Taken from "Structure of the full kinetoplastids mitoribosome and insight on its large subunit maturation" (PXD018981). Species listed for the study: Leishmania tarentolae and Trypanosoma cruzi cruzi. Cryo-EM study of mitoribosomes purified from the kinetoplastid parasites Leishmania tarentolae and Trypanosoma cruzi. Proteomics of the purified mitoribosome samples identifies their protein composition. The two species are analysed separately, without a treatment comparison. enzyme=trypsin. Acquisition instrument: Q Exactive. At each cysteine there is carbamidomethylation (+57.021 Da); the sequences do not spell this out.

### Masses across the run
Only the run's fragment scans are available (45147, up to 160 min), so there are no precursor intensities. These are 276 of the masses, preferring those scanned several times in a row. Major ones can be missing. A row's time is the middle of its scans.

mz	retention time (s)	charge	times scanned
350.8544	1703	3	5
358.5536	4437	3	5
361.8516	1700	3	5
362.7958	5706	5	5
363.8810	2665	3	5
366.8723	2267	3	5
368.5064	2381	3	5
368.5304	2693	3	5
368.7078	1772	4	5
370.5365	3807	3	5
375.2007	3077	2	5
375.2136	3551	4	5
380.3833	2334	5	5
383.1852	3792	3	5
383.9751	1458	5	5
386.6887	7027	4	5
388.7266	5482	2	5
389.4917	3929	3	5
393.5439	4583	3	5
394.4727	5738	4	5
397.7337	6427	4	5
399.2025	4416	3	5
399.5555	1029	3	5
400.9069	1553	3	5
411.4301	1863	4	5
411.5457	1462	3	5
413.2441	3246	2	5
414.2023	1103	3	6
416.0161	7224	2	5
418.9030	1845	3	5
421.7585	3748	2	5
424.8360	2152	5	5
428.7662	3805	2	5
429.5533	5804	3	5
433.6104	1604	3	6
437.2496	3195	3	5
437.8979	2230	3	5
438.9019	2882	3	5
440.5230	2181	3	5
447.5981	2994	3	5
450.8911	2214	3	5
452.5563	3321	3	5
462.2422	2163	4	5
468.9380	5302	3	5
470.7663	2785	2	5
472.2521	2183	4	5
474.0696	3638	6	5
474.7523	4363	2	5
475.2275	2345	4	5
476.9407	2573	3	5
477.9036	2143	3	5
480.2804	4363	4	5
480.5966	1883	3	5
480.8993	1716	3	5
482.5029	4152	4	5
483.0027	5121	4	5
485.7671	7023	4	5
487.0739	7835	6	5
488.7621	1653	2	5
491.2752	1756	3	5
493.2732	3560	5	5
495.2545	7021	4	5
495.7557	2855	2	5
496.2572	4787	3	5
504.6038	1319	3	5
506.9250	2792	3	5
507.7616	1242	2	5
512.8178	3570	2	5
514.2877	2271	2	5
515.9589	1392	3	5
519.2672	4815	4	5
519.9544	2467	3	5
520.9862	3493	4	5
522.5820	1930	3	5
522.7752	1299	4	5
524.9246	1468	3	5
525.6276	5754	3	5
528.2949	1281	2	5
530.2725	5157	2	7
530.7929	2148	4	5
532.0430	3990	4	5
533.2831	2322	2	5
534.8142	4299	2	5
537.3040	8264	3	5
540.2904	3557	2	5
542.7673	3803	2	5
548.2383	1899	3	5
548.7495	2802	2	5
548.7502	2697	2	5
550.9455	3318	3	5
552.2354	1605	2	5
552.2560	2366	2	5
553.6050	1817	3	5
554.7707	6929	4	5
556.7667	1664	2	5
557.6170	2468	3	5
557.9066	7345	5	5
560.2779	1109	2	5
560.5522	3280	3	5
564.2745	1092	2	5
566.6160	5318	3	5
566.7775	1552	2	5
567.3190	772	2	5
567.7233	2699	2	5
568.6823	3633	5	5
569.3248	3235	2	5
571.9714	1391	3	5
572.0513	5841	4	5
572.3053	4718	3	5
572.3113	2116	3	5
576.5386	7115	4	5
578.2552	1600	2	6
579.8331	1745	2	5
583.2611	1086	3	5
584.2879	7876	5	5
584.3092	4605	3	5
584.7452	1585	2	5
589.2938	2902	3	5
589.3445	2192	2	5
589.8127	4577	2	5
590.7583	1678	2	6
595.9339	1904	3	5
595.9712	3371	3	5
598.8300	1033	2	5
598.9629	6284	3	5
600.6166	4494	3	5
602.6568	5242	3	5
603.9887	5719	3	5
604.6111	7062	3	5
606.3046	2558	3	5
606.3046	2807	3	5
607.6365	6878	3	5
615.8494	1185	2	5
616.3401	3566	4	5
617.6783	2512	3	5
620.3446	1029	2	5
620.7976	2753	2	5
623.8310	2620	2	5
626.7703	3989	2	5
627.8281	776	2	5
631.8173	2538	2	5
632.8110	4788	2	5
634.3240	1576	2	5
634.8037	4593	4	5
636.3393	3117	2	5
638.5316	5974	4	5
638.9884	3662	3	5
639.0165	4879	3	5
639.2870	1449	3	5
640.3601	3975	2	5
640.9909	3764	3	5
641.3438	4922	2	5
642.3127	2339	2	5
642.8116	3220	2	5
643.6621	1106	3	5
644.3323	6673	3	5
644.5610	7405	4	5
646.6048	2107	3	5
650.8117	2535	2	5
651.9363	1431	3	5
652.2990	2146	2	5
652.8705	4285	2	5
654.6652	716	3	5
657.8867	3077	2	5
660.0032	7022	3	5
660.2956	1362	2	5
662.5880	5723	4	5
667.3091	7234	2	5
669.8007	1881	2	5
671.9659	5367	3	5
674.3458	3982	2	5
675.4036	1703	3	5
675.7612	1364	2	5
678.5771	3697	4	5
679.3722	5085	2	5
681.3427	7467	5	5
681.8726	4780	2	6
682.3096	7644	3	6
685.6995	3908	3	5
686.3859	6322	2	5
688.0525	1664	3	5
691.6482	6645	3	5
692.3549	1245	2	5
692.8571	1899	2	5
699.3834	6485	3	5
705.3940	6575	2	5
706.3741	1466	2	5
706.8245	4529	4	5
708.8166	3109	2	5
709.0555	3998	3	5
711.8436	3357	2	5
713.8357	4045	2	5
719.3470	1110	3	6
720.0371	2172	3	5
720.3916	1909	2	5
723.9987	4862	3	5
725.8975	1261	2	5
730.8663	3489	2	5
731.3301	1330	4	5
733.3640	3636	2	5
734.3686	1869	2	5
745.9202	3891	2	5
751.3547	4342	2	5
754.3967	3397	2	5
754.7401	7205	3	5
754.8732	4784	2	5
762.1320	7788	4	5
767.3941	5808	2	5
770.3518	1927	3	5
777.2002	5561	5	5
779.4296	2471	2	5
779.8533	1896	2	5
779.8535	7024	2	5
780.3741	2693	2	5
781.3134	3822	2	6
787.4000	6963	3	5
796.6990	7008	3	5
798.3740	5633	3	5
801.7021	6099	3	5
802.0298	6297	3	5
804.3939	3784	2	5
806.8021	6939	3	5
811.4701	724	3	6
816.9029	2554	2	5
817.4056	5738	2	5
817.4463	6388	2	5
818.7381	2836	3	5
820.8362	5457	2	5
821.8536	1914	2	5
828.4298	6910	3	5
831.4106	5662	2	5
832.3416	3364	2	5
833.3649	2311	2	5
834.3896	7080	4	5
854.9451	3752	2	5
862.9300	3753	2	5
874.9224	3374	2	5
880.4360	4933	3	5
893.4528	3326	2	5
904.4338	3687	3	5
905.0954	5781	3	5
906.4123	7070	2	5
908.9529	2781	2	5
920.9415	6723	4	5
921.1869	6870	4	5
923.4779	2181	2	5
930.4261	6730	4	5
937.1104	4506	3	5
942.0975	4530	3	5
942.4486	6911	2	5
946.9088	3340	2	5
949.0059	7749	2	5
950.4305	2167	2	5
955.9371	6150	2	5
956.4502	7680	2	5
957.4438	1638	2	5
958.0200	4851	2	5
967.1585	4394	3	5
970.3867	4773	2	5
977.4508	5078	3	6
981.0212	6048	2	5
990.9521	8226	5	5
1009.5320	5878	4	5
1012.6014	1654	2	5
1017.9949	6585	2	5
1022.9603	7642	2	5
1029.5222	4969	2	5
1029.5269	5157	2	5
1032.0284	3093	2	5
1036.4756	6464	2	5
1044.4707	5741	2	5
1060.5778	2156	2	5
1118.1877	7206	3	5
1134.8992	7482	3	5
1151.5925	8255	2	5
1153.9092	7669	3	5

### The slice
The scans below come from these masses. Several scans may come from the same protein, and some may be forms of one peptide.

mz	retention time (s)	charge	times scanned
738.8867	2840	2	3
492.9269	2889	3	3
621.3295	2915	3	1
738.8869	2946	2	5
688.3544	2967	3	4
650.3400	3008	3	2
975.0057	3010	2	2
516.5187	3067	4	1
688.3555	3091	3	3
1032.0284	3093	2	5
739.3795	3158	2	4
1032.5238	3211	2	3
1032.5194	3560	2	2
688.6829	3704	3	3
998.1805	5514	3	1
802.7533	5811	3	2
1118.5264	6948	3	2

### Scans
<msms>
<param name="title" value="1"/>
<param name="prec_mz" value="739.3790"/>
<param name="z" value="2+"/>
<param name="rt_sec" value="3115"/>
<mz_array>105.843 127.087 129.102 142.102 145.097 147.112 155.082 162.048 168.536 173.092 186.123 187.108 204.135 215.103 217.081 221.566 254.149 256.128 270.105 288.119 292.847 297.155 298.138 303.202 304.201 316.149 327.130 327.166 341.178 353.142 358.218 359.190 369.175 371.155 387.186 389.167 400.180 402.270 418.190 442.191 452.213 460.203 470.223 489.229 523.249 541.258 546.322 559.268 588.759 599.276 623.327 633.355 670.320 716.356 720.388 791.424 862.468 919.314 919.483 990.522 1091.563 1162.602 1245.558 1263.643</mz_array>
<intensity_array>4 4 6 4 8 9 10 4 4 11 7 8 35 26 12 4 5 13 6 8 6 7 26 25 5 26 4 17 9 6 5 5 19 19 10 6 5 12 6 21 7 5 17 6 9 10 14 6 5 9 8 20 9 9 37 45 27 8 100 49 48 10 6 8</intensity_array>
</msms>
Assignment: VN(+0.98)TATAGAASSGSVVGK
Estimated confidence: 0.98
From: a variant or close relative of Dihydrolipoamide acetyltransferase (ECC02_009508, A0A7J6XTZ5, Trypanosoma cruzi)
Peak labels: 919.483 (y11) | 990.522 (y12) | 1091.563 (y13) | 791.424 (y9) | 720.388 (y8) | 204.135 (y2) | 862.468 (y10) | 298.138 (b3-H2O) | 316.149 (b3) | 215.103 (b2) | 303.202 (y3) | 633.355 (y7) | 369.175 (b4-H2O) | 470.223 (b5-H2O) | 546.322 (y6) | 402.270 (y4) | 217.081 (N(+0.98)T internal) | 173.092 (TA internal) | 541.258 (b6-H2O) | 1162.602 (y14) | 155.082 (TA-H2O internal) | 387.186 (b4) | 147.112 (y1) | 288.119 (N(+0.98)TA internal) | 145.097 (TA-CO internal) | 1263.643 (y15) | 623.327 (y15-H2O++) | 187.108 (a2) | 186.123 (y2-H2O) | 389.167 (N(+0.98)TAT internal) | 270.105 (N(+0.98)TA-H2O internal) | 559.268 (b6) | 129.102 (y1-H2O) | 359.190 (a4)

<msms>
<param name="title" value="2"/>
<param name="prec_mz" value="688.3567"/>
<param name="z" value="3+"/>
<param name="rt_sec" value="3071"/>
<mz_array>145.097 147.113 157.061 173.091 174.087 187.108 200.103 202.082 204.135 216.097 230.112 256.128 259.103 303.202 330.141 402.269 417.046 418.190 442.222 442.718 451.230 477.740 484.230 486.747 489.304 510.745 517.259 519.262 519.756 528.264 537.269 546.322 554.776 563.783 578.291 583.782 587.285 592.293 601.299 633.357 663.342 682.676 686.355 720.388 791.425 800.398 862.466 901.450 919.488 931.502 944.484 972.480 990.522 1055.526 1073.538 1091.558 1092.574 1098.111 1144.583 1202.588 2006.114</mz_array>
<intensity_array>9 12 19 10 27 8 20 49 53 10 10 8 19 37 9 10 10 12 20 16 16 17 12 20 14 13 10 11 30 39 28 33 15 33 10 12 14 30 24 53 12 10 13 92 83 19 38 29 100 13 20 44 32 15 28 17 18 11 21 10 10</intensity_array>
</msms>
Against scan 1, this peptide measures about 585.30 Da heavier. Shared peaks include that scan's y6, y7, y8, y9, y10, y11, y12 and y13. Moved by the same mass: scan 1's b2 to 800.398 (b8 here), b3 to 901.450 (b9 here), b4 to 972.480 (b10 here), b6 to 1144.583 (b12 here).
Assignment: NSGATRVNTATAGAASSGSVVGK
Estimated confidence: 0.99
From: a variant or close relative of Dihydrolipoamide acetyltransferase (ECC02_009508, A0A7J6XTZ5, Trypanosoma cruzi)
Peak labels: 919.488 (y11) | 720.388 (y8) | 791.425 (y9) | 633.357 (y7) | 204.135 (y2) | 202.082 (b2) | 972.480 (b10) | 528.264 (b11-H2O++) | 862.466 (y10) | 303.202 (y3) | 563.783 (b12-H2O++) | 546.322 (y6) | 990.522 (y12) | 592.293 (b13-H2O++) | 901.450 (b9) | 1073.538 (b11) | 537.269 (b11++) | 174.087 (a2) | 601.299 (b13++) | 1144.583 (b12) | 442.222 (b9-H2O++) | 200.103 (AGA internal) | 486.747 (b10++) | 259.103 (b3) | 800.398 (b8) | 1091.558 (y13) | 477.740 (b10-H2O++) | 442.718 (b9-NH3++) | 451.230 (b9++) | 1055.526 (b11-H2O) | 489.304 (y5) | 587.285 (b6) | 686.355 (b7) | 147.113 (y1) | 402.269 (y4) | 216.097 (NT internal) | 173.091 (AT internal) | 230.112 (GAT internal) | 682.676 (precursor-NH3+++) | 330.141 (b4) | 145.097 (AT-CO internal) | 187.108 (y2-NH3)

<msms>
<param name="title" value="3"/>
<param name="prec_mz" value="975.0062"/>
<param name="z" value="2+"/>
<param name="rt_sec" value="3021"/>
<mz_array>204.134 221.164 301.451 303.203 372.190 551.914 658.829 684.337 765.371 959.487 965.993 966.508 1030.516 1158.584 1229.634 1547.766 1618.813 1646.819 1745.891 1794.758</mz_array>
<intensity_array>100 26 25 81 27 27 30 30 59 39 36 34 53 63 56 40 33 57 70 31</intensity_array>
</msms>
Against scan 2, this peptide measures about 114.05 Da lighter. Recurring here: scan 2's y2 and y3. Moved by the same mass: that scan's b11 to 959.487 (b10 here), b12 to 1030.516 (b11 here).
Assignment: SGATRVNTATAGAASSGSVVGK
Estimated confidence: 0.90
From: a variant or close relative of Dihydrolipoamide acetyltransferase (ECC02_009508, A0A7J6XTZ5, Trypanosoma cruzi)
Peak labels: 204.134 (y2) | 303.203 (y3) | 1745.891 (b20) | 1158.584 (b13) | 765.371 (b18-H2O++) | 1646.819 (b19) | 1229.634 (b14) | 1030.516 (b11) | 1547.766 (b18) | 959.487 (b10) | 965.993 (precursor-H2O++) | 966.508 (precursor-NH3++) | 1618.813 (a19) | 658.829 (b15++)

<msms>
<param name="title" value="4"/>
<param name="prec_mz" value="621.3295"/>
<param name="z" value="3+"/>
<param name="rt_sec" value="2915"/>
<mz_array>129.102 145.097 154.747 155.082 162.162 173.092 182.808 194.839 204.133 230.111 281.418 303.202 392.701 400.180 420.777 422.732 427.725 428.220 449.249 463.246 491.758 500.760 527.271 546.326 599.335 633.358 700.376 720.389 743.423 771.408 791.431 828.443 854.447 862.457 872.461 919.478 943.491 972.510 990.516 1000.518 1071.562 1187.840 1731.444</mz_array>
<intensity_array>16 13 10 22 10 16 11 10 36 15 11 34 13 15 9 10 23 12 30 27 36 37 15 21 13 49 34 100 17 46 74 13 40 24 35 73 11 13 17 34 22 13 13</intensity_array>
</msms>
Relative to scan 3, this peptide measures about 87.03 Da lighter. Recurring here: that scan's y2 and y3. Moved by the same mass: scan 3's b10 to 872.461 (b9 here), b11 to 943.491 (b10 here), b13 to 1071.562 (b12 here).
Assignment: GATRVNTATAGAASSGSVVGK
Estimated confidence: 0.99
From: a variant or close relative of Dihydrolipoamide acetyltransferase (ECC02_009508, A0A7J6XTZ5, Trypanosoma cruzi)
Peak labels: 720.389 (y8) | 791.431 (y9) | 919.478 (y11) | 633.358 (y7) | 771.408 (b8) | 854.447 (b9-H2O) | 500.760 (b11++) | 491.758 (b11-H2O++) | 204.133 (y2) | 872.461 (b9) | 700.376 (b7) | 303.202 (y3) | 1000.518 (b11) | 463.246 (b10-H2O++) | 862.457 (y10) | 427.725 (b9-H2O++) | 1071.562 (b12) | 155.082 (AT-H2O internal) | 546.326 (y6) | 990.516 (y12) | 173.092 (AT internal) | 129.102 (y1-H2O) | 527.271 (b12-H2O++) | 230.111 (b3) | 599.335 (b6) | 972.510 (y12-H2O) | 145.097 (AT-CO internal) | 428.220 (b9-NH3++) | 943.491 (b10) | 422.732 (y10-H2O++)

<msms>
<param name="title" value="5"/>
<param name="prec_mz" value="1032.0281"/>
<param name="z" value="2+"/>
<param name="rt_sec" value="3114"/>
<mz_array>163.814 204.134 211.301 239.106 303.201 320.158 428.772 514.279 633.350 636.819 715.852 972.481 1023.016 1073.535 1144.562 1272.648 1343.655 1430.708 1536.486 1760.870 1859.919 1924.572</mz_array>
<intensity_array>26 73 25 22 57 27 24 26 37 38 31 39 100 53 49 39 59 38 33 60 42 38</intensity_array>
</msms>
The same neutral mass as scan 2, in a different charge state. The peaks in common include that scan's b10, b11, b12, y2, y3 and y7.
Assignment: NSGATRVNTATAGAASSGSVVGK
Estimated confidence: 0.90
From: a variant or close relative of Dihydrolipoamide acetyltransferase (ECC02_009508, A0A7J6XTZ5, Trypanosoma cruzi)
Peak labels: 1023.016 (precursor-H2O++) | 204.134 (y2) | 1760.870 (b20) | 1343.655 (b15) | 303.201 (y3) | 1073.535 (b11) | 1144.562 (b12) | 1859.919 (b21) | 1272.648 (b14) | 972.481 (b10) | 1430.708 (b16) | 636.819 (b14++) | 633.350 (y7) | 715.852 (b16++)

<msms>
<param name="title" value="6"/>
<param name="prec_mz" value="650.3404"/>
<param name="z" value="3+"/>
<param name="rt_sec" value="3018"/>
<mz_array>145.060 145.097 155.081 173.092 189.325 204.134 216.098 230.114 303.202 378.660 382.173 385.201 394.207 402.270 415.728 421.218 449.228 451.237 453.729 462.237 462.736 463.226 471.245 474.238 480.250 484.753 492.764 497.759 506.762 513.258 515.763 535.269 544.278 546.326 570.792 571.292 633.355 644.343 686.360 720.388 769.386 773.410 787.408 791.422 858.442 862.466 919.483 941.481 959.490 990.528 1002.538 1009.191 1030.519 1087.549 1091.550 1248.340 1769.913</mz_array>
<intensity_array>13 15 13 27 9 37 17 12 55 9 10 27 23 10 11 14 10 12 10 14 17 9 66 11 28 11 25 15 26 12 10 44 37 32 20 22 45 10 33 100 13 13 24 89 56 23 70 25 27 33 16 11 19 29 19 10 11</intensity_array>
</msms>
Same neutral mass as scan 3, at another charge and at about the same time. Shared peaks include scan 3's b10, b11, y2 and y3.
Assignment: SGATRVNTATAGAASSGSVVGK
Estimated confidence: 0.99
From: a variant or close relative of Dihydrolipoamide acetyltransferase (ECC02_009508, A0A7J6XTZ5, Trypanosoma cruzi)
Peak labels: 720.388 (y8) | 791.422 (y9) | 919.483 (y11) | 471.245 (b10-H2O++) | 858.442 (b9) | 303.202 (y3) | 633.355 (y7) | 535.269 (b12-H2O++) | 204.134 (y2) | 544.278 (b12++) | 990.528 (y12) | 686.360 (b7) | 546.326 (y6) | 1087.549 (b12) | 480.250 (b10++) | 959.490 (b10) | 385.201 (b8-H2O++) | 173.092 (AT internal) | 506.762 (b11-H2O++) | 941.481 (b10-H2O) | 787.408 (b8) | 394.207 (b8++) | 862.466 (y10) | 571.292 (b13-NH3++) | 570.792 (b13-H2O++) | 1030.519 (b11) | 1091.550 (y13) | 216.098 (b3) | 1002.538 (a11) | 145.097 (AT-CO internal) | 421.218 (b9-NH3++) | 145.060 (b2) | 769.386 (b8-H2O) | 773.410 (y9-H2O) | 155.081 (AT-H2O internal) | 230.114 (GAT internal) | 451.237 (y11-H2O++) | 644.343 (precursor-H2O+++) | 402.270 (y4) | 515.763 (b11++)

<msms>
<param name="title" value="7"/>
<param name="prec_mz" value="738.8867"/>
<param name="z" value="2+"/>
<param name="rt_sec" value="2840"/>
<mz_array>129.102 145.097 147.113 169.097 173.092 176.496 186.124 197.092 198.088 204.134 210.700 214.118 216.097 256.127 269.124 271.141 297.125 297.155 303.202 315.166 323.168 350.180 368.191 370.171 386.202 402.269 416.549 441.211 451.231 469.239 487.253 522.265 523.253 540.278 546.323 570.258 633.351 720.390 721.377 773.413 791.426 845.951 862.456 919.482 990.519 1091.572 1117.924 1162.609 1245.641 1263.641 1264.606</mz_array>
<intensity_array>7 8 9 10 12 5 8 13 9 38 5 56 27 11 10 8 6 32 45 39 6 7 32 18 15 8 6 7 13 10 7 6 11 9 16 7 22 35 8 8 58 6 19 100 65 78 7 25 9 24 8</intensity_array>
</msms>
Compared with scan 1, this peptide measures about 0.98 Da lighter. The peaks in common include that scan's y8, y9, y10, y11, y12, y13, y14 and y15. Moved by the same mass: scan 1's b2 to 214.118, b3 to 315.166, b4 to 386.202.
Assignment: VNTATAGAASSGSVVGK
Estimated confidence: 0.99
From: a variant or close relative of Dihydrolipoamide acetyltransferase (ECC02_009508, A0A7J6XTZ5, Trypanosoma cruzi)
Peak labels: 919.482 (y11) | 1091.572 (y13) | 990.519 (y12) | 791.426 (y9) | 214.118 (b2) | 303.202 (y3) | 315.166 (b3) | 204.134 (y2) | 720.390 (y8) | 368.191 (b4-H2O) | 297.155 (b3-H2O) | 216.097 (NT internal) | 1162.609 (y14) | 1263.641 (y15) | 633.351 (y7) | 862.456 (y10) | 546.323 (y6) | 386.202 (b4) | 197.092 (b2-NH3) | 173.092 (TA internal) | 469.239 (b5-H2O) | 147.113 (y1) | 1245.641 (y15-H2O) | 540.278 (b6-H2O) | 198.088 (NT-H2O internal) | 145.097 (TA-CO internal) | 271.141 (AGAA internal) | 402.269 (y4) | 773.413 (y9-H2O) | 186.124 (a2) | 487.253 (b5) | 129.102 (y1-H2O)

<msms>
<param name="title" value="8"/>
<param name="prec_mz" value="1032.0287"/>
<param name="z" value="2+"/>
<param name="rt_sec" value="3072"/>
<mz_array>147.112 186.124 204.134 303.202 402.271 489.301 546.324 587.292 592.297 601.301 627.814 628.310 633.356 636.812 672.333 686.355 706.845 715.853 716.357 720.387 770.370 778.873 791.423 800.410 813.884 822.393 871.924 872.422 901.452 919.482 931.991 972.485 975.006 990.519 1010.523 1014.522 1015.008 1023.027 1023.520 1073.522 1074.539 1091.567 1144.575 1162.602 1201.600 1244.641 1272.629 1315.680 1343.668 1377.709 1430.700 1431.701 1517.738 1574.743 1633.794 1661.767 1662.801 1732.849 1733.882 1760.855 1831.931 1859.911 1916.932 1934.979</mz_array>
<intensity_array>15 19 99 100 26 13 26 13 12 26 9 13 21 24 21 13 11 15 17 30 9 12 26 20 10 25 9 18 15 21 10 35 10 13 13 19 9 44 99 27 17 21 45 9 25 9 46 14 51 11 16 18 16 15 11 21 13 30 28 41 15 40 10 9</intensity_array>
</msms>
Same precursor as scan 5. Recurring here: scan 5's b15, b16, b16++, b20, b21, y2, y3 and y7.
Assignment: NSGATRVNTATAGAASSGSVVGK
Estimated confidence: 0.99
From: a variant or close relative of Dihydrolipoamide acetyltransferase (ECC02_009508, A0A7J6XTZ5, Trypanosoma cruzi)
Peak labels: 303.202 (y3) | 204.134 (y2) | 1023.520 (precursor-NH3++) | 1343.668 (b15) | 1272.629 (b14) | 1144.575 (b12) | 1023.027 (precursor-H2O++) | 1760.855 (b20) | 1859.911 (b21) | 972.485 (b10) | 1732.849 (a20) | 720.387 (y8) | 1733.882 (y19) | 1073.522 (b11) | 402.271 (y4) | 601.301 (b13++) | 546.324 (y6) | 791.423 (y9) | 822.393 (b19-H2O++) | 1201.600 (b13) | 636.812 (b14++) | 633.356 (y7) | 919.482 (y11) | 672.333 (b15++) | 1661.767 (b19) | 1091.567 (y13) | 800.410 (b8) | 186.124 (y2-H2O) | 872.422 (b20-NH3++) | 1431.701 (b16 13C) | 1074.539 (y13-NH3) | 716.357 (b16++ 13C) | 1430.700 (b16) | 1517.738 (b17) | 901.452 (b9) | 1831.931 (a21) | 1574.743 (b18) | 715.853 (b16++) | 147.112 (y1) | 587.292 (b6) | 686.355 (b7) | 628.310 (b14-NH3++) | 489.301 (y5) | 990.519 (y12) | 778.873 (b18-H2O++) | 592.297 (b13-H2O++) | 706.845 (b16-H2O++) | 1633.794 (a19) | 1377.709 (y16) | 975.006 (y22++) | 1916.932 (b22) | 627.814 (b14-H2O++) | 871.924 (b20-H2O++) | 1162.602 (y14)

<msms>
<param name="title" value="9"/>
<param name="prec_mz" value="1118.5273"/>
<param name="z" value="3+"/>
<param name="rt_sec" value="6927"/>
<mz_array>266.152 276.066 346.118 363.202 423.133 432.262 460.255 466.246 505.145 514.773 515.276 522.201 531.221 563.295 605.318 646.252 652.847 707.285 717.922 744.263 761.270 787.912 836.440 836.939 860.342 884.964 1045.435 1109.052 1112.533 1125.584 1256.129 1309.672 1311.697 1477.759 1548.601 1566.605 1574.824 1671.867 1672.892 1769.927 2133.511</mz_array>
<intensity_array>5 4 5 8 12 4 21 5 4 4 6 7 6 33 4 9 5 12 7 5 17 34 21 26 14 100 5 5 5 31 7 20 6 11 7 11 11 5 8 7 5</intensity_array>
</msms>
Assignment: CDFVGQPGFNDDDVPPPPAPSPPSSAASAAVSAK as its M+1 isotope
Estimated confidence: 0.60
From: a variant or close relative of Dihydrolipoamide acetyltransferase (ECC02_009508, A0A7J6XTZ5, Trypanosoma cruzi), if the peptide is right
Peak labels: 884.964 (y20-H2O++) | 787.912 (y18-H2O++) | 563.295 (y13-H2O++) | 1125.584 (y13-H2O) | 836.939 (y19-NH3++) | 836.440 (y19-H2O++) | 460.255 (PPPPA internal) | 1309.672 (y15-H2O) | 423.133 (b3) | 707.285 (b6) | 1574.824 (y18-H2O) | 1566.605 (b14) | 1477.759 (y17-H2O) | 363.202 (PPPA internal) | 522.201 (b4) | 1548.601 (b14-H2O) | 1769.927 (y20-NH3) | 531.221 (PGFND internal) | 515.276 (y12-H2O++ 13C) | 266.152 (PPA internal) | 1671.867 (y19-H2O) | 466.246 (y11-H2O++) | 514.773 (y12-H2O++) | 276.066 (b2)

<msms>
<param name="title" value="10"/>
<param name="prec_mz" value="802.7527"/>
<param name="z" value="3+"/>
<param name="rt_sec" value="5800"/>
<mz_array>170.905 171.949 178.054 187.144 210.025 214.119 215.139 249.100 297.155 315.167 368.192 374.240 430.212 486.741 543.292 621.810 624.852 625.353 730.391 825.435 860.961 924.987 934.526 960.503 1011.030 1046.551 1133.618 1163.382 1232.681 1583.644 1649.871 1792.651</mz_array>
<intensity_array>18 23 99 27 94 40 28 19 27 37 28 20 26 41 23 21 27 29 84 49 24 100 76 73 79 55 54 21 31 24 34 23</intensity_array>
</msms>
Against scan 7, the neutral mass is about 929.48 Da heavier. Shared peaks include that scan's b2 and b3. Moved by the same mass: that scan's y2 to 1133.618 (y10 here), y3 to 1232.681 (y11 here), y8 to 1649.871 (y16 here).
Assignment: VNTATAGAASSGSVVGKAFPVCNLK
Estimated confidence: 0.90
From: a variant or close relative of Dihydrolipoamide acetyltransferase (ECC02_009508, A0A7J6XTZ5, Trypanosoma cruzi)
Peak labels: 924.987 (y19++) | 730.391 (y6) | 1011.030 (y21++) | 960.503 (y20++) | 1046.551 (y22++) | 1133.618 (y10) | 825.435 (y16++) | 214.119 (b2) | 315.167 (b3) | 1649.871 (y16) | 1232.681 (y11) | 368.192 (b4-H2O) | 297.155 (b3-H2O) | 860.961 (y17++) | 374.240 (y3)

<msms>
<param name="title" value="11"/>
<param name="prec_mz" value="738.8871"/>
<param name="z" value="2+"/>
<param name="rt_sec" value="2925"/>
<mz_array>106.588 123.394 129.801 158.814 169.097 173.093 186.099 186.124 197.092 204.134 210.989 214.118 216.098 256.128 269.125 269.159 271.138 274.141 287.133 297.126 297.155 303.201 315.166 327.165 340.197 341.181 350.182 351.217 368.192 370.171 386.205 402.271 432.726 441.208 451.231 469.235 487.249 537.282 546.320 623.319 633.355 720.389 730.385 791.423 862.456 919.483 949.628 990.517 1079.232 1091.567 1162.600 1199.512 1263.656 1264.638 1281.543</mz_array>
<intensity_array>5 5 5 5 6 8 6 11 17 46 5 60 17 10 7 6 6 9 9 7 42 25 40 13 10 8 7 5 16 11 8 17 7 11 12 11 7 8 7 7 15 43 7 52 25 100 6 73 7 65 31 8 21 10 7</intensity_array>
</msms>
Same precursor as scan 7. The peaks in common include that scan's y8, y9, y10, y11, y12, y13, y14 and y15.
Assignment: VNTATAGAASSGSVVGK
Estimated confidence: 0.99
From: a variant or close relative of Dihydrolipoamide acetyltransferase (ECC02_009508, A0A7J6XTZ5, Trypanosoma cruzi)
Peak labels: 919.483 (y11) | 990.517 (y12) | 1091.567 (y13) | 214.118 (b2) | 791.423 (y9) | 204.134 (y2) | 720.389 (y8) | 297.155 (b3-H2O) | 315.166 (b3) | 1162.600 (y14) | 303.201 (y3) | 862.456 (y10) | 1263.656 (y15) | 402.271 (y4) | 216.098 (NT internal) | 197.092 (b2-NH3) | 368.192 (b4-H2O) | 633.355 (y7) | 186.124 (a2) | 469.235 (b5-H2O) | 256.128 (TAT-H2O internal) | 287.133 (NTA internal) | 274.141 (TAT internal) | 386.205 (b4) | 537.282 (y13-H2O++) | 173.093 (TA internal) | 623.319 (y15-H2O++) | 269.125 (NTA-H2O internal) | 487.249 (b5) | 546.320 (y6) | 271.138 (AGAA internal)

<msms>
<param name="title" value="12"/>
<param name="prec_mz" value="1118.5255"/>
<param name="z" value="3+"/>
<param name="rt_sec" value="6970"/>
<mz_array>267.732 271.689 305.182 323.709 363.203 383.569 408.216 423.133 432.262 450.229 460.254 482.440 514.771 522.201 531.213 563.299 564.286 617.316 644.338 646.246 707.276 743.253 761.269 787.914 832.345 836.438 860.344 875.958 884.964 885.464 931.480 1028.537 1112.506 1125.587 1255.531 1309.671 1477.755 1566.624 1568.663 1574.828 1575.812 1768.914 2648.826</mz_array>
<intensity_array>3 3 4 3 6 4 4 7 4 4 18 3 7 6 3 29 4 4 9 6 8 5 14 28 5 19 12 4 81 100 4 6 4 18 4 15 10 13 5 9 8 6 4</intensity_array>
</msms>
Assignment: CDFVGQPGFNDDDVPPPPAPSPPSSAASAAVSAK as its M+1 isotope
Estimated confidence: 0.60
From: a variant or close relative of Dihydrolipoamide acetyltransferase (ECC02_009508, A0A7J6XTZ5, Trypanosoma cruzi), if the peptide is right
Peak labels: 885.464 (y20-NH3++) | 884.964 (y20-H2O++) | 563.299 (y13-H2O++) | 787.914 (y18-H2O++) | 836.438 (y19-H2O++) | 1125.587 (y13-H2O) | 460.254 (PPPPA internal) | 1309.671 (y15-H2O) | 1566.624 (b14) | 1477.755 (y17-H2O) | 1574.828 (y18-H2O) | 1575.812 (y18-NH3) | 707.276 (b6) | 423.133 (b3) | 514.771 (y12-H2O++) | 646.246 (PGFNDD internal) | 1768.914 (y20-H2O) | 522.201 (b4) | 1028.537 (y12-H2O) | 363.203 (PPPA internal) | 931.480 (y11-H2O) | 1112.506 (precursor-NH3+++) | 305.182 (y3)

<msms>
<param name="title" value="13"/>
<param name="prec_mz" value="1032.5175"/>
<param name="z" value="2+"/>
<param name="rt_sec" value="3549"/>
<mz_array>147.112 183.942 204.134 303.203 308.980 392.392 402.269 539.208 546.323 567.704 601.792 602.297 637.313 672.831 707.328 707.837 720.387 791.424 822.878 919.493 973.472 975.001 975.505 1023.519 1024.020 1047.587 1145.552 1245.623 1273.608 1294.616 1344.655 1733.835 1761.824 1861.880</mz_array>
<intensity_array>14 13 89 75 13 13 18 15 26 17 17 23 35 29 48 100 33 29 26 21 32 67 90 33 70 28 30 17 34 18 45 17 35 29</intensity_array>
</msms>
Against scan 2, this peptide measures about 0.97 Da heavier. Shared peaks include that scan's y1, y2, y3, y4, y6, y8, y9 and y11. Moved by the same mass, divided by the ion's charge: scan 2's b10 to 973.472, b12 to 1145.552, b13++ to 601.792.
Assignment: N(+0.98)SGATRVNTATAGAASSGSVVGK
Estimated confidence: 0.80
Lower-ranked matches: NSGATRVN(+0.98)TATAGAASSGSVVGK, probability 0.15
From: a variant or close relative of Dihydrolipoamide acetyltransferase (ECC02_009508, A0A7J6XTZ5, Trypanosoma cruzi)
Peak labels (top candidate): 707.837 (b16-NH3++) | 975.505 (y22++ 13C) | 204.134 (y2) | 303.203 (y3) | 1024.020 (precursor-NH3++) | 975.001 (y22++) | 707.328 (b16-H2O++) | 1344.655 (b15) | 1761.824 (b20) | 637.313 (b14++) | 1273.608 (b14) | 1023.519 (precursor-H2O++) | 720.387 (y8) | 973.472 (b10) | 1145.552 (b12) | 791.424 (y9) | 672.831 (b15++) | 546.323 (y6) | 822.878 (b19-H2O++) | 602.297 (b13++ 13C) | 919.493 (y11) | 402.269 (y4) | 1733.835 (a20) | 601.792 (b13++) | 1245.623 (y15-H2O) | 147.112 (y1)

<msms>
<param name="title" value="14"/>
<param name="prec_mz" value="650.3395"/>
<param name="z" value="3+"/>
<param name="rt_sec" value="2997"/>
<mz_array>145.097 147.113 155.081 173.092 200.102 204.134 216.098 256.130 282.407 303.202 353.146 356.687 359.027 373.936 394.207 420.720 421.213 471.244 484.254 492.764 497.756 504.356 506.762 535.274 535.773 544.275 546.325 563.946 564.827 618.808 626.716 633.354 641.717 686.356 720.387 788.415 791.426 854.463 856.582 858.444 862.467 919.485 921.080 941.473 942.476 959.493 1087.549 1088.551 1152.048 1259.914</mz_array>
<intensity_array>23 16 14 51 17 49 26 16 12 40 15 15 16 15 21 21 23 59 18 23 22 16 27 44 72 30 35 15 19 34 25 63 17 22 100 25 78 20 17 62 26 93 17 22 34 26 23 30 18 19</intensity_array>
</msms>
Same neutral mass as scan 3, in a different charge state and at about the same time. The peaks in common include scan 3's b10, y2 and y3.
Assignment: SGATRVNTATAGAASSGSVVGK
Estimated confidence: 0.99
From: a variant or close relative of Dihydrolipoamide acetyltransferase (ECC02_009508, A0A7J6XTZ5, Trypanosoma cruzi)
Peak labels: 720.387 (y8) | 919.485 (y11) | 791.426 (y9) | 633.354 (y7) | 858.444 (b9) | 471.244 (b10-H2O++) | 173.092 (AT internal) | 204.134 (y2) | 535.274 (b12-H2O++) | 303.202 (y3) | 546.325 (y6) | 1088.551 (b12 13C) | 544.275 (b12++) | 506.762 (b11-H2O++) | 862.467 (y10) | 216.098 (b3) | 959.493 (b10) | 1087.549 (b12) | 421.213 (b9-NH3++) | 145.097 (AT-CO internal) | 941.473 (b10-H2O) | 686.356 (b7) | 394.207 (b8++) | 420.720 (b9-H2O++) | 200.102 (AGA internal) | 147.113 (y1) | 155.081 (AT-H2O internal)

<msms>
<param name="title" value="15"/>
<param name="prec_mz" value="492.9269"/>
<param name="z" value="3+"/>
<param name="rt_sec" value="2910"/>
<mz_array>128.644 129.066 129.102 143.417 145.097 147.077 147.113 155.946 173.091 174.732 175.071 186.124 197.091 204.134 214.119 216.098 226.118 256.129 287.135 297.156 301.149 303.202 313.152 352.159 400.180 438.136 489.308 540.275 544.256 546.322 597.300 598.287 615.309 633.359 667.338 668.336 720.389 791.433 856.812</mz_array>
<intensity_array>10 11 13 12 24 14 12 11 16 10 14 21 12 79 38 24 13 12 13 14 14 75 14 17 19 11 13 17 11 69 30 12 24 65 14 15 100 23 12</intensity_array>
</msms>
The same neutral mass as scan 7, in a different charge state. Recurring here: that scan's b2, y1, y2, y3, y6, y7, y8 and y9.
Assignment: VNTATAGAASSGSVVGK
Estimated confidence: 0.99
From: a variant or close relative of Dihydrolipoamide acetyltransferase (ECC02_009508, A0A7J6XTZ5, Trypanosoma cruzi)
Peak labels: 720.389 (y8) | 204.134 (y2) | 303.202 (y3) | 546.322 (y6) | 633.359 (y7) | 214.119 (b2) | 597.300 (b7-H2O) | 145.097 (TA-CO internal) | 615.309 (b7) | 216.098 (NT internal) | 791.433 (y9) | 186.124 (a2) | 540.275 (b6-H2O) | 173.091 (TA internal) | 668.336 (b8-H2O) | 147.077 (SS-CO internal) | 297.156 (b3-H2O) | 175.071 (SS internal) | 301.149 (ATAG internal) | 129.102 (y1-H2O) | 287.135 (NTA internal) | 489.308 (y5) | 197.091 (b2-NH3) | 147.113 (y1) | 598.287 (b7-NH3) | 129.066 (AG internal)

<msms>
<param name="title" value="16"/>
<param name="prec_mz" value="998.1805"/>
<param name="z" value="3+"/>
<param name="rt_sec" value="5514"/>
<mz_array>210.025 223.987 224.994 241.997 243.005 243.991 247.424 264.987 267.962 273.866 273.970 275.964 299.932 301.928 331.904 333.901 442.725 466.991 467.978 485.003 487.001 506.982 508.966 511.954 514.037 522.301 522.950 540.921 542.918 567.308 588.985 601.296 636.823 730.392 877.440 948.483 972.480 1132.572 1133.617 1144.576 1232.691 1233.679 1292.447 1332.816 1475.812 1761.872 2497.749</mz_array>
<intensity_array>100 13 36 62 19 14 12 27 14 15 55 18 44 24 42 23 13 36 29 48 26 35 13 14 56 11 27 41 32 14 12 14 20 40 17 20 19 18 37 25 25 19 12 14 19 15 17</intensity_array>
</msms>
Relative to scan 10, the neutral mass is about 586.28 Da heavier. Shared peaks include that scan's y6, y10 and y11.
Assignment: NSGATRVNTATAGAASSGSVVGKAFPVCNLK
Estimated confidence: 0.90
From: a variant or close relative of Dihydrolipoamide acetyltransferase (ECC02_009508, A0A7J6XTZ5, Trypanosoma cruzi)
Peak labels: 730.392 (y6) | 1133.617 (y10) | 1232.691 (y11) | 1144.576 (b12) | 948.483 (y8) | 636.823 (b14++) | 972.480 (b10) | 1475.812 (y14) | 601.296 (b13++) | 567.308 (y10++)

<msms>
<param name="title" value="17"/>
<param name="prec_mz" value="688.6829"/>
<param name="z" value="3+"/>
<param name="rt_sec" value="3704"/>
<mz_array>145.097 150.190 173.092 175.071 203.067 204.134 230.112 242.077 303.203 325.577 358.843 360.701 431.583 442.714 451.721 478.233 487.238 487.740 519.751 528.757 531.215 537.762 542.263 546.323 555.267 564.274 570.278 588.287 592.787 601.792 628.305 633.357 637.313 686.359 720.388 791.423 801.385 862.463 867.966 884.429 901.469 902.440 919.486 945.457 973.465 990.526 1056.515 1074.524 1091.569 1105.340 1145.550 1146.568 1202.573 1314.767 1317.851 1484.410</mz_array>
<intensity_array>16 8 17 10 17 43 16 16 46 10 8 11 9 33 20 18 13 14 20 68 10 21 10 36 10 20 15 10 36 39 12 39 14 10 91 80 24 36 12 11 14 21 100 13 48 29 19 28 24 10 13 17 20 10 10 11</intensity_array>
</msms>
Relative to scan 2, this peptide measures about 0.98 Da heavier. The peaks in common include that scan's y6, y7, y8, y9, y10, y11, y12 and y13. Shifted by that mass, divided by the ion's charge: that scan's b8 to 801.385, b9 to 902.440, b9++ to 451.721, b10 to 973.465, b10++ to 487.238.
Assignment: NSGATRVN(+0.98)TATAGAASSGSVVGK
Estimated confidence: 0.50
Lower-ranked matches: N(+0.98)SGATRVNTATAGAASSGSVVGK, probability 0.45
From: a variant or close relative of Dihydrolipoamide acetyltransferase (ECC02_009508, A0A7J6XTZ5, Trypanosoma cruzi)
Peak labels (top candidate): 919.486 (y11) | 720.388 (y8) | 791.423 (y9) | 528.757 (b11-H2O++) | 973.465 (b10) | 303.203 (y3) | 204.134 (y2) | 601.792 (b13++) | 633.357 (y7) | 862.463 (y10) | 592.787 (b13-H2O++) | 546.323 (y6) | 442.714 (b9-H2O++) | 990.526 (y12) | 1074.524 (b11) | 801.385 (b8) | 1091.569 (y13) | 902.440 (b9) | 537.762 (b11++) | 451.721 (b9++) | 564.274 (b12-H2O++) | 1202.573 (b13) | 1056.515 (b11-H2O) | 478.233 (b10-H2O++) | 173.092 (AT internal) | 145.097 (AT-CO internal) | 230.112 (GAT internal) | 242.077 (b3-NH3) | 637.313 (b14++) | 901.469 (y11-H2O) | 487.740 (b10++ 13C) | 487.238 (b10++) | 1145.550 (b12) | 628.305 (b14-H2O++) | 867.966 (y19++) | 360.701 (y8++) | 884.429 (b9-H2O) | 686.359 (b7) | 175.071 (SS internal)

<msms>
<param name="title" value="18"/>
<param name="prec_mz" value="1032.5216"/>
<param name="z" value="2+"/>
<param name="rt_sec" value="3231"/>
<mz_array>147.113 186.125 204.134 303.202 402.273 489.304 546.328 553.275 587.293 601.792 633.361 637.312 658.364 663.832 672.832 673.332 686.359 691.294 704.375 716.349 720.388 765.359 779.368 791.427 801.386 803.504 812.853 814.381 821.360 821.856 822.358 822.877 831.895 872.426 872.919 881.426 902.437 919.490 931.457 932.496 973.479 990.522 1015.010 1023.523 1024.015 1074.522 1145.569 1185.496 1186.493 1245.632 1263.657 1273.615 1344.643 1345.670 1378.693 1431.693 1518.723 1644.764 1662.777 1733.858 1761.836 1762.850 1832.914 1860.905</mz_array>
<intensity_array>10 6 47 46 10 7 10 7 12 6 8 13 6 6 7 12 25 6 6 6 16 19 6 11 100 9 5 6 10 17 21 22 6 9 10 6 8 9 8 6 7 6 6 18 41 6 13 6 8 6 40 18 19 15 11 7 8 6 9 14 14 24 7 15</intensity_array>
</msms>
Against scan 2, the neutral mass is about 0.98 Da heavier. Shared peaks include scan 2's y4, y5, y6, y7, y8, y9, y11 and y12. Shifted by that mass: scan 2's b8 to 801.386, b9 to 902.437, b10 to 973.479, b11 to 1074.522, b12 to 1145.569.
Assignment: NSGATRVN(+0.98)TATAGAASSGSVVGK
Estimated confidence: 0.99
From: a variant or close relative of Dihydrolipoamide acetyltransferase (ECC02_009508, A0A7J6XTZ5, Trypanosoma cruzi)
Peak labels: 801.386 (b8) | 204.134 (y2) | 303.202 (y3) | 1024.015 (precursor-NH3++) | 1263.657 (y15) | 686.359 (b7) | 1762.850 (b20 13C) | 822.877 (b19-H2O++) | 1344.643 (b15) | 1273.615 (b14) | 1023.523 (precursor-H2O++) | 720.388 (y8) | 1860.905 (b21) | 1761.836 (b20) | 1733.858 (a20) | 637.312 (b14++) | 1145.569 (b12) | 587.293 (b6) | 1378.693 (y16) | 791.427 (y9) | 402.273 (y4) | 147.113 (y1) | 872.919 (b20-NH3++) | 546.328 (y6) | 919.490 (y11) | 1662.777 (b19) | 872.426 (b20-H2O++) | 902.437 (b9) | 633.361 (y7) | 1518.723 (b17) | 489.304 (y5) | 1832.914 (a21) | 1431.693 (b16) | 672.832 (b15++) | 973.479 (b10) | 779.368 (b18-H2O++) | 1644.764 (b19-H2O) | 990.522 (y12) | 1245.632 (y15-H2O) | 881.426 (b20++) | 1074.522 (b11) | 716.349 (b16++) | 663.832 (b15-H2O++) | 186.125 (y2-H2O) | 831.895 (b19++) | 601.792 (b13++) | 658.364 (a7)

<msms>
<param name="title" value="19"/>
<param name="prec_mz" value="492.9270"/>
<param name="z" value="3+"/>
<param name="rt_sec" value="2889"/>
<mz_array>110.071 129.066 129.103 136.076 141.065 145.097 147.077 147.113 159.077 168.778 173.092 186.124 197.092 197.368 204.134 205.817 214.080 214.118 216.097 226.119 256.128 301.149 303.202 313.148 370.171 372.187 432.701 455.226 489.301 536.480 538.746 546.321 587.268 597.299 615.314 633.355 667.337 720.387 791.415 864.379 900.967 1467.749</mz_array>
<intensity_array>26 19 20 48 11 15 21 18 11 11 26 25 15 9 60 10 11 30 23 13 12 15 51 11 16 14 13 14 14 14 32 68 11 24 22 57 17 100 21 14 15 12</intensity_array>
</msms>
The same precursor as scan 15 and at about the same time. The peaks in common include that scan's y1, y2, y3, y5, y6, y7, y8 and y9.
Assignment: VNTATAGAASSGSVVGK
Estimated confidence: 0.99
From: a variant or close relative of Dihydrolipoamide acetyltransferase (ECC02_009508, A0A7J6XTZ5, Trypanosoma cruzi)
Peak labels: 720.387 (y8) | 546.321 (y6) | 204.134 (y2) | 633.355 (y7) | 303.202 (y3) | 214.118 (b2) | 173.092 (TA internal) | 186.124 (a2) | 597.299 (b7-H2O) | 216.097 (NT internal) | 615.314 (b7) | 791.415 (y9) | 129.103 (y1-H2O) | 129.066 (AG internal) | 147.113 (y1) | 197.092 (b2-NH3) | 301.149 (ATAG internal) | 145.097 (TA-CO internal) | 489.301 (y5) | 159.077 (AS internal) | 141.065 (AS-H2O internal)

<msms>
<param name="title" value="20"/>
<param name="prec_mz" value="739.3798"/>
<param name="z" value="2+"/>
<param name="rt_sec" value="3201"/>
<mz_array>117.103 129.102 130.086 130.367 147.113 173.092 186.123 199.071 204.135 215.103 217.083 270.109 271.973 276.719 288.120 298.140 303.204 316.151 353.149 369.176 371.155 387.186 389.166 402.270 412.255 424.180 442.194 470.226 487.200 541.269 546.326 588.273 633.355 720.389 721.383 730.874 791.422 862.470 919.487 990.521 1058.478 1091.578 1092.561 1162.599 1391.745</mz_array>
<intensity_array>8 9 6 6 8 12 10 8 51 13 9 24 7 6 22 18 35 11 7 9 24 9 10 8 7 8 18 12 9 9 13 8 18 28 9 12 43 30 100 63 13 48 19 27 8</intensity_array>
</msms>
Same precursor as scan 1. The peaks in common include that scan's y7, y8, y9, y10, y11, y12, y13 and y14.
Assignment: VN(+0.98)TATAGAASSGSVVGK
Estimated confidence: 0.98
From: a variant or close relative of Dihydrolipoamide acetyltransferase (ECC02_009508, A0A7J6XTZ5, Trypanosoma cruzi)
Peak labels: 919.487 (y11) | 990.521 (y12) | 204.135 (y2) | 1091.578 (y13) | 791.422 (y9) | 303.204 (y3) | 862.470 (y10) | 720.389 (y8) | 1162.599 (y14) | 270.109 (N(+0.98)TA-H2O internal) | 288.120 (N(+0.98)TA internal) | 633.355 (y7) | 298.140 (b3-H2O) | 546.326 (y6) | 215.103 (b2) | 1058.478 (b13-H2O) | 470.226 (b5-H2O) | 173.092 (TA internal) | 730.874 (precursor-NH3++) | 316.151 (b3) | 389.166 (N(+0.98)TAT internal) | 186.123 (y2-H2O) | 217.083 (N(+0.98)T internal) | 129.102 (y1-H2O) | 541.269 (b6-H2O) | 369.176 (b4-H2O) | 387.186 (b4) | 147.113 (y1) | 199.071 (N(+0.98)T-H2O internal) | 402.270 (y4) | 130.086 (y1-NH3)

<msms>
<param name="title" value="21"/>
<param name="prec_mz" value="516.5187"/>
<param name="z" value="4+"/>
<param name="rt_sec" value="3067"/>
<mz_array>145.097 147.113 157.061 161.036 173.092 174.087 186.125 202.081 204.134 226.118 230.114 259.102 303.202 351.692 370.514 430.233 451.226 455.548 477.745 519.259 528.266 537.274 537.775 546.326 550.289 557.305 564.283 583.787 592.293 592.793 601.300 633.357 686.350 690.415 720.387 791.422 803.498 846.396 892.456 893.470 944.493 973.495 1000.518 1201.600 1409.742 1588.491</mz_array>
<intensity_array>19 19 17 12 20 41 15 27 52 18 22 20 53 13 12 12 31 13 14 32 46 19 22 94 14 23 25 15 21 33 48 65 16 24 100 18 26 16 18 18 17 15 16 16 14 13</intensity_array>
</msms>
The same neutral mass as scan 2, at another charge and at about the same time. Recurring here: that scan's b13++, y1, y2, y3, y6, y7, y8 and y9.
Assignment: NSGATRVNTATAGAASSGSVVGK
Estimated confidence: 0.99
From: a variant or close relative of Dihydrolipoamide acetyltransferase (ECC02_009508, A0A7J6XTZ5, Trypanosoma cruzi)
Peak labels: 720.387 (y8) | 546.326 (y6) | 633.357 (y7) | 303.202 (y3) | 204.134 (y2) | 601.300 (b13++) | 528.266 (b11-H2O++) | 174.087 (a2) | 592.793 (b13-NH3++) | 451.226 (b9++) | 202.081 (b2) | 564.283 (b12-NH3++) | 230.114 (GAT internal) | 537.775 (y13-NH3++) | 592.293 (b13-H2O++) | 173.092 (AT internal) | 259.102 (b3) | 145.097 (AT-CO internal) | 537.274 (b11++) | 147.113 (y1) | 791.422 (y9) | 1201.600 (b13) | 686.350 (b7) | 186.125 (y2-H2O) | 973.495 (y12-NH3) | 477.745 (b10-H2O++) | 351.692 (y8-H2O++)

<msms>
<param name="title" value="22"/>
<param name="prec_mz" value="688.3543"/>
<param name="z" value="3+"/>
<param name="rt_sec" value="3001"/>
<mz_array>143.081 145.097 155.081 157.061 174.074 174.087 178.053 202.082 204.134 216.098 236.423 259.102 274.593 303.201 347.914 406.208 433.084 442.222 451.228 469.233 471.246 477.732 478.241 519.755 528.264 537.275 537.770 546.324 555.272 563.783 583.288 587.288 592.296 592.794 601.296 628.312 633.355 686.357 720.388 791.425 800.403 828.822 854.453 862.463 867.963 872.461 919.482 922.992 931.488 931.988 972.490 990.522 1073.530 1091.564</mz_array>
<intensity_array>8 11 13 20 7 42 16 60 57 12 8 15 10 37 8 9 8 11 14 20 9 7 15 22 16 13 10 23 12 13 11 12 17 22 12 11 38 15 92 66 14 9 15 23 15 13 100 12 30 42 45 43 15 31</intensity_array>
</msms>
Same neutral mass as scan 5, in a different charge state, but 2 min earlier. Shared peaks include scan 5's b10, b11, y2, y3 and y7.
Assignment: NSGATRVNTATAGAASSGSVVGK
Estimated confidence: 0.99
From: a variant or close relative of Dihydrolipoamide acetyltransferase (ECC02_009508, A0A7J6XTZ5, Trypanosoma cruzi)
Peak labels: 919.482 (y11) | 720.388 (y8) | 791.425 (y9) | 202.082 (b2) | 204.134 (y2) | 972.490 (b10) | 990.522 (y12) | 931.988 (y21++ 13C) | 174.087 (a2) | 633.355 (y7) | 303.201 (y3) | 1091.564 (y13) | 931.488 (y21++) | 862.463 (y10) | 546.324 (y6) | 592.794 (b13-H2O++ 13C) | 592.296 (b13-H2O++) | 528.264 (b11-H2O++) | 686.357 (b7) | 259.102 (b3) | 1073.530 (b11) | 800.403 (b8) | 451.228 (b9++) | 537.275 (b11++) | 563.783 (b12-H2O++) | 216.098 (NT internal) | 601.296 (b13++) | 587.288 (b6) | 442.222 (b9-H2O++) | 537.770 (y13-NH3++) | 143.081 (AA internal)

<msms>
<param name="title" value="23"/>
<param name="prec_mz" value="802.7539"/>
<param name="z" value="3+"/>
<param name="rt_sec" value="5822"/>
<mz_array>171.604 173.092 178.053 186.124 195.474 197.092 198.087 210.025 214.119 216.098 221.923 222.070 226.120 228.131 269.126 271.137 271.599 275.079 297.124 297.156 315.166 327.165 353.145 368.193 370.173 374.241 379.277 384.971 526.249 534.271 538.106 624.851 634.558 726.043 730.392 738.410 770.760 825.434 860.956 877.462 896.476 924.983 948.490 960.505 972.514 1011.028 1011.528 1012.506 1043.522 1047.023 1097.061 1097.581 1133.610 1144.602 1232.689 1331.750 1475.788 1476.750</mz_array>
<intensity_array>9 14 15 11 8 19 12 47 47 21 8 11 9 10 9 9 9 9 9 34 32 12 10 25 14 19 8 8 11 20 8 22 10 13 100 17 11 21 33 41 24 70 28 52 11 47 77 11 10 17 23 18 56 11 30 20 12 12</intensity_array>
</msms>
Same precursor as scan 10 and at about the same time. Shared peaks include that scan's y6, y10, y11, y16++, y17++, y19++, y20++ and y21++.
Assignment: VNTATAGAASSGSVVGKAFPVCNLK
Estimated confidence: 0.99
From: a variant or close relative of Dihydrolipoamide acetyltransferase (ECC02_009508, A0A7J6XTZ5, Trypanosoma cruzi)
Peak labels: 730.392 (y6) | 1011.528 (y21++ 13C) | 924.983 (y19++) | 1133.610 (y10) | 960.505 (y20++) | 1011.028 (y21++) | 214.119 (b2) | 877.462 (y7) | 297.156 (b3-H2O) | 860.956 (y17++) | 315.166 (b3) | 1232.689 (y11) | 948.490 (y8) | 368.193 (b4-H2O) | 896.476 (y18++) | 1097.061 (y23++) | 216.098 (NT internal) | 825.434 (y16++) | 534.271 (y4) | 1331.750 (y12) | 197.092 (b2-NH3) | 374.241 (y3) | 738.410 (y14++) | 173.092 (TA internal) | 1475.788 (y14) | 198.087 (NT-H2O internal) | 186.124 (a2) | 275.079 (CN internal)

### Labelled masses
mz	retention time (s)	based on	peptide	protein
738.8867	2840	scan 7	VNTATAGAASSGSVVGK	a variant or close relative of Dihydrolipoamide acetyltransferase (A0A7J6XTZ5)
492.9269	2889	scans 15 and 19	VNTATAGAASSGSVVGK	a variant or close relative of Dihydrolipoamide acetyltransferase (A0A7J6XTZ5)
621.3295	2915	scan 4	GATRVNTATAGAASSGSVVGK	a variant or close relative of Dihydrolipoamide acetyltransferase (A0A7J6XTZ5)
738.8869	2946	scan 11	VNTATAGAASSGSVVGK	a variant or close relative of Dihydrolipoamide acetyltransferase (A0A7J6XTZ5)
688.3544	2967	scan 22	NSGATRVNTATAGAASSGSVVGK	a variant or close relative of Dihydrolipoamide acetyltransferase (A0A7J6XTZ5)
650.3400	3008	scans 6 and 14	SGATRVNTATAGAASSGSVVGK	a variant or close relative of Dihydrolipoamide acetyltransferase (A0A7J6XTZ5)
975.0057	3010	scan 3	SGATRVNTATAGAASSGSVVGK	a variant or close relative of Dihydrolipoamide acetyltransferase (A0A7J6XTZ5)
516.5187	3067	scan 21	NSGATRVNTATAGAASSGSVVGK	a variant or close relative of Dihydrolipoamide acetyltransferase (A0A7J6XTZ5)
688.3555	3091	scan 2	NSGATRVNTATAGAASSGSVVGK	a variant or close relative of Dihydrolipoamide acetyltransferase (A0A7J6XTZ5)
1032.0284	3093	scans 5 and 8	NSGATRVNTATAGAASSGSVVGK	a variant or close relative of Dihydrolipoamide acetyltransferase (A0A7J6XTZ5)
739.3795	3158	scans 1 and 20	VN(+0.98)TATAGAASSGSVVGK	a variant or close relative of Dihydrolipoamide acetyltransferase (A0A7J6XTZ5)
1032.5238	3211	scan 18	NSGATRVN(+0.98)TATAGAASSGSVVGK	a variant or close relative of Dihydrolipoamide acetyltransferase (A0A7J6XTZ5)
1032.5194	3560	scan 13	N(+0.98)SGATRVNTATAGAASSGSVVGK (site uncertain)	a variant or close relative of Dihydrolipoamide acetyltransferase (A0A7J6XTZ5)
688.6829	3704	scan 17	NSGATRVN(+0.98)TATAGAASSGSVVGK (site uncertain)	a variant or close relative of Dihydrolipoamide acetyltransferase (A0A7J6XTZ5)
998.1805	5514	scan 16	NSGATRVNTATAGAASSGSVVGKAFPVCNLK	a variant or close relative of Dihydrolipoamide acetyltransferase (A0A7J6XTZ5)
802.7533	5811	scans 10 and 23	VNTATAGAASSGSVVGKAFPVCNLK	a variant or close relative of Dihydrolipoamide acetyltransferase (A0A7J6XTZ5)
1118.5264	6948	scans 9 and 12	CDFVGQPGFNDDDVPPPPAPSPPSSAASAAVSAK as its M+1 isotope (uncertain)	a variant or close relative of Dihydrolipoamide acetyltransferase (A0A7J6XTZ5), if the peptide is right

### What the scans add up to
- Scans 1, 2, 3, 4, 5, 6, 7, 8, 10, 11, 13, 14, 15, 16, 17, 18, 19, 20, 21, 22 and 23: 6 peptides of Dihydrolipoamide acetyltransferase (ECC02_009508, A0A7J6XTZ5, Trypanosoma cruzi) or of its close relatives. Scans 9 and 12 may belong here too.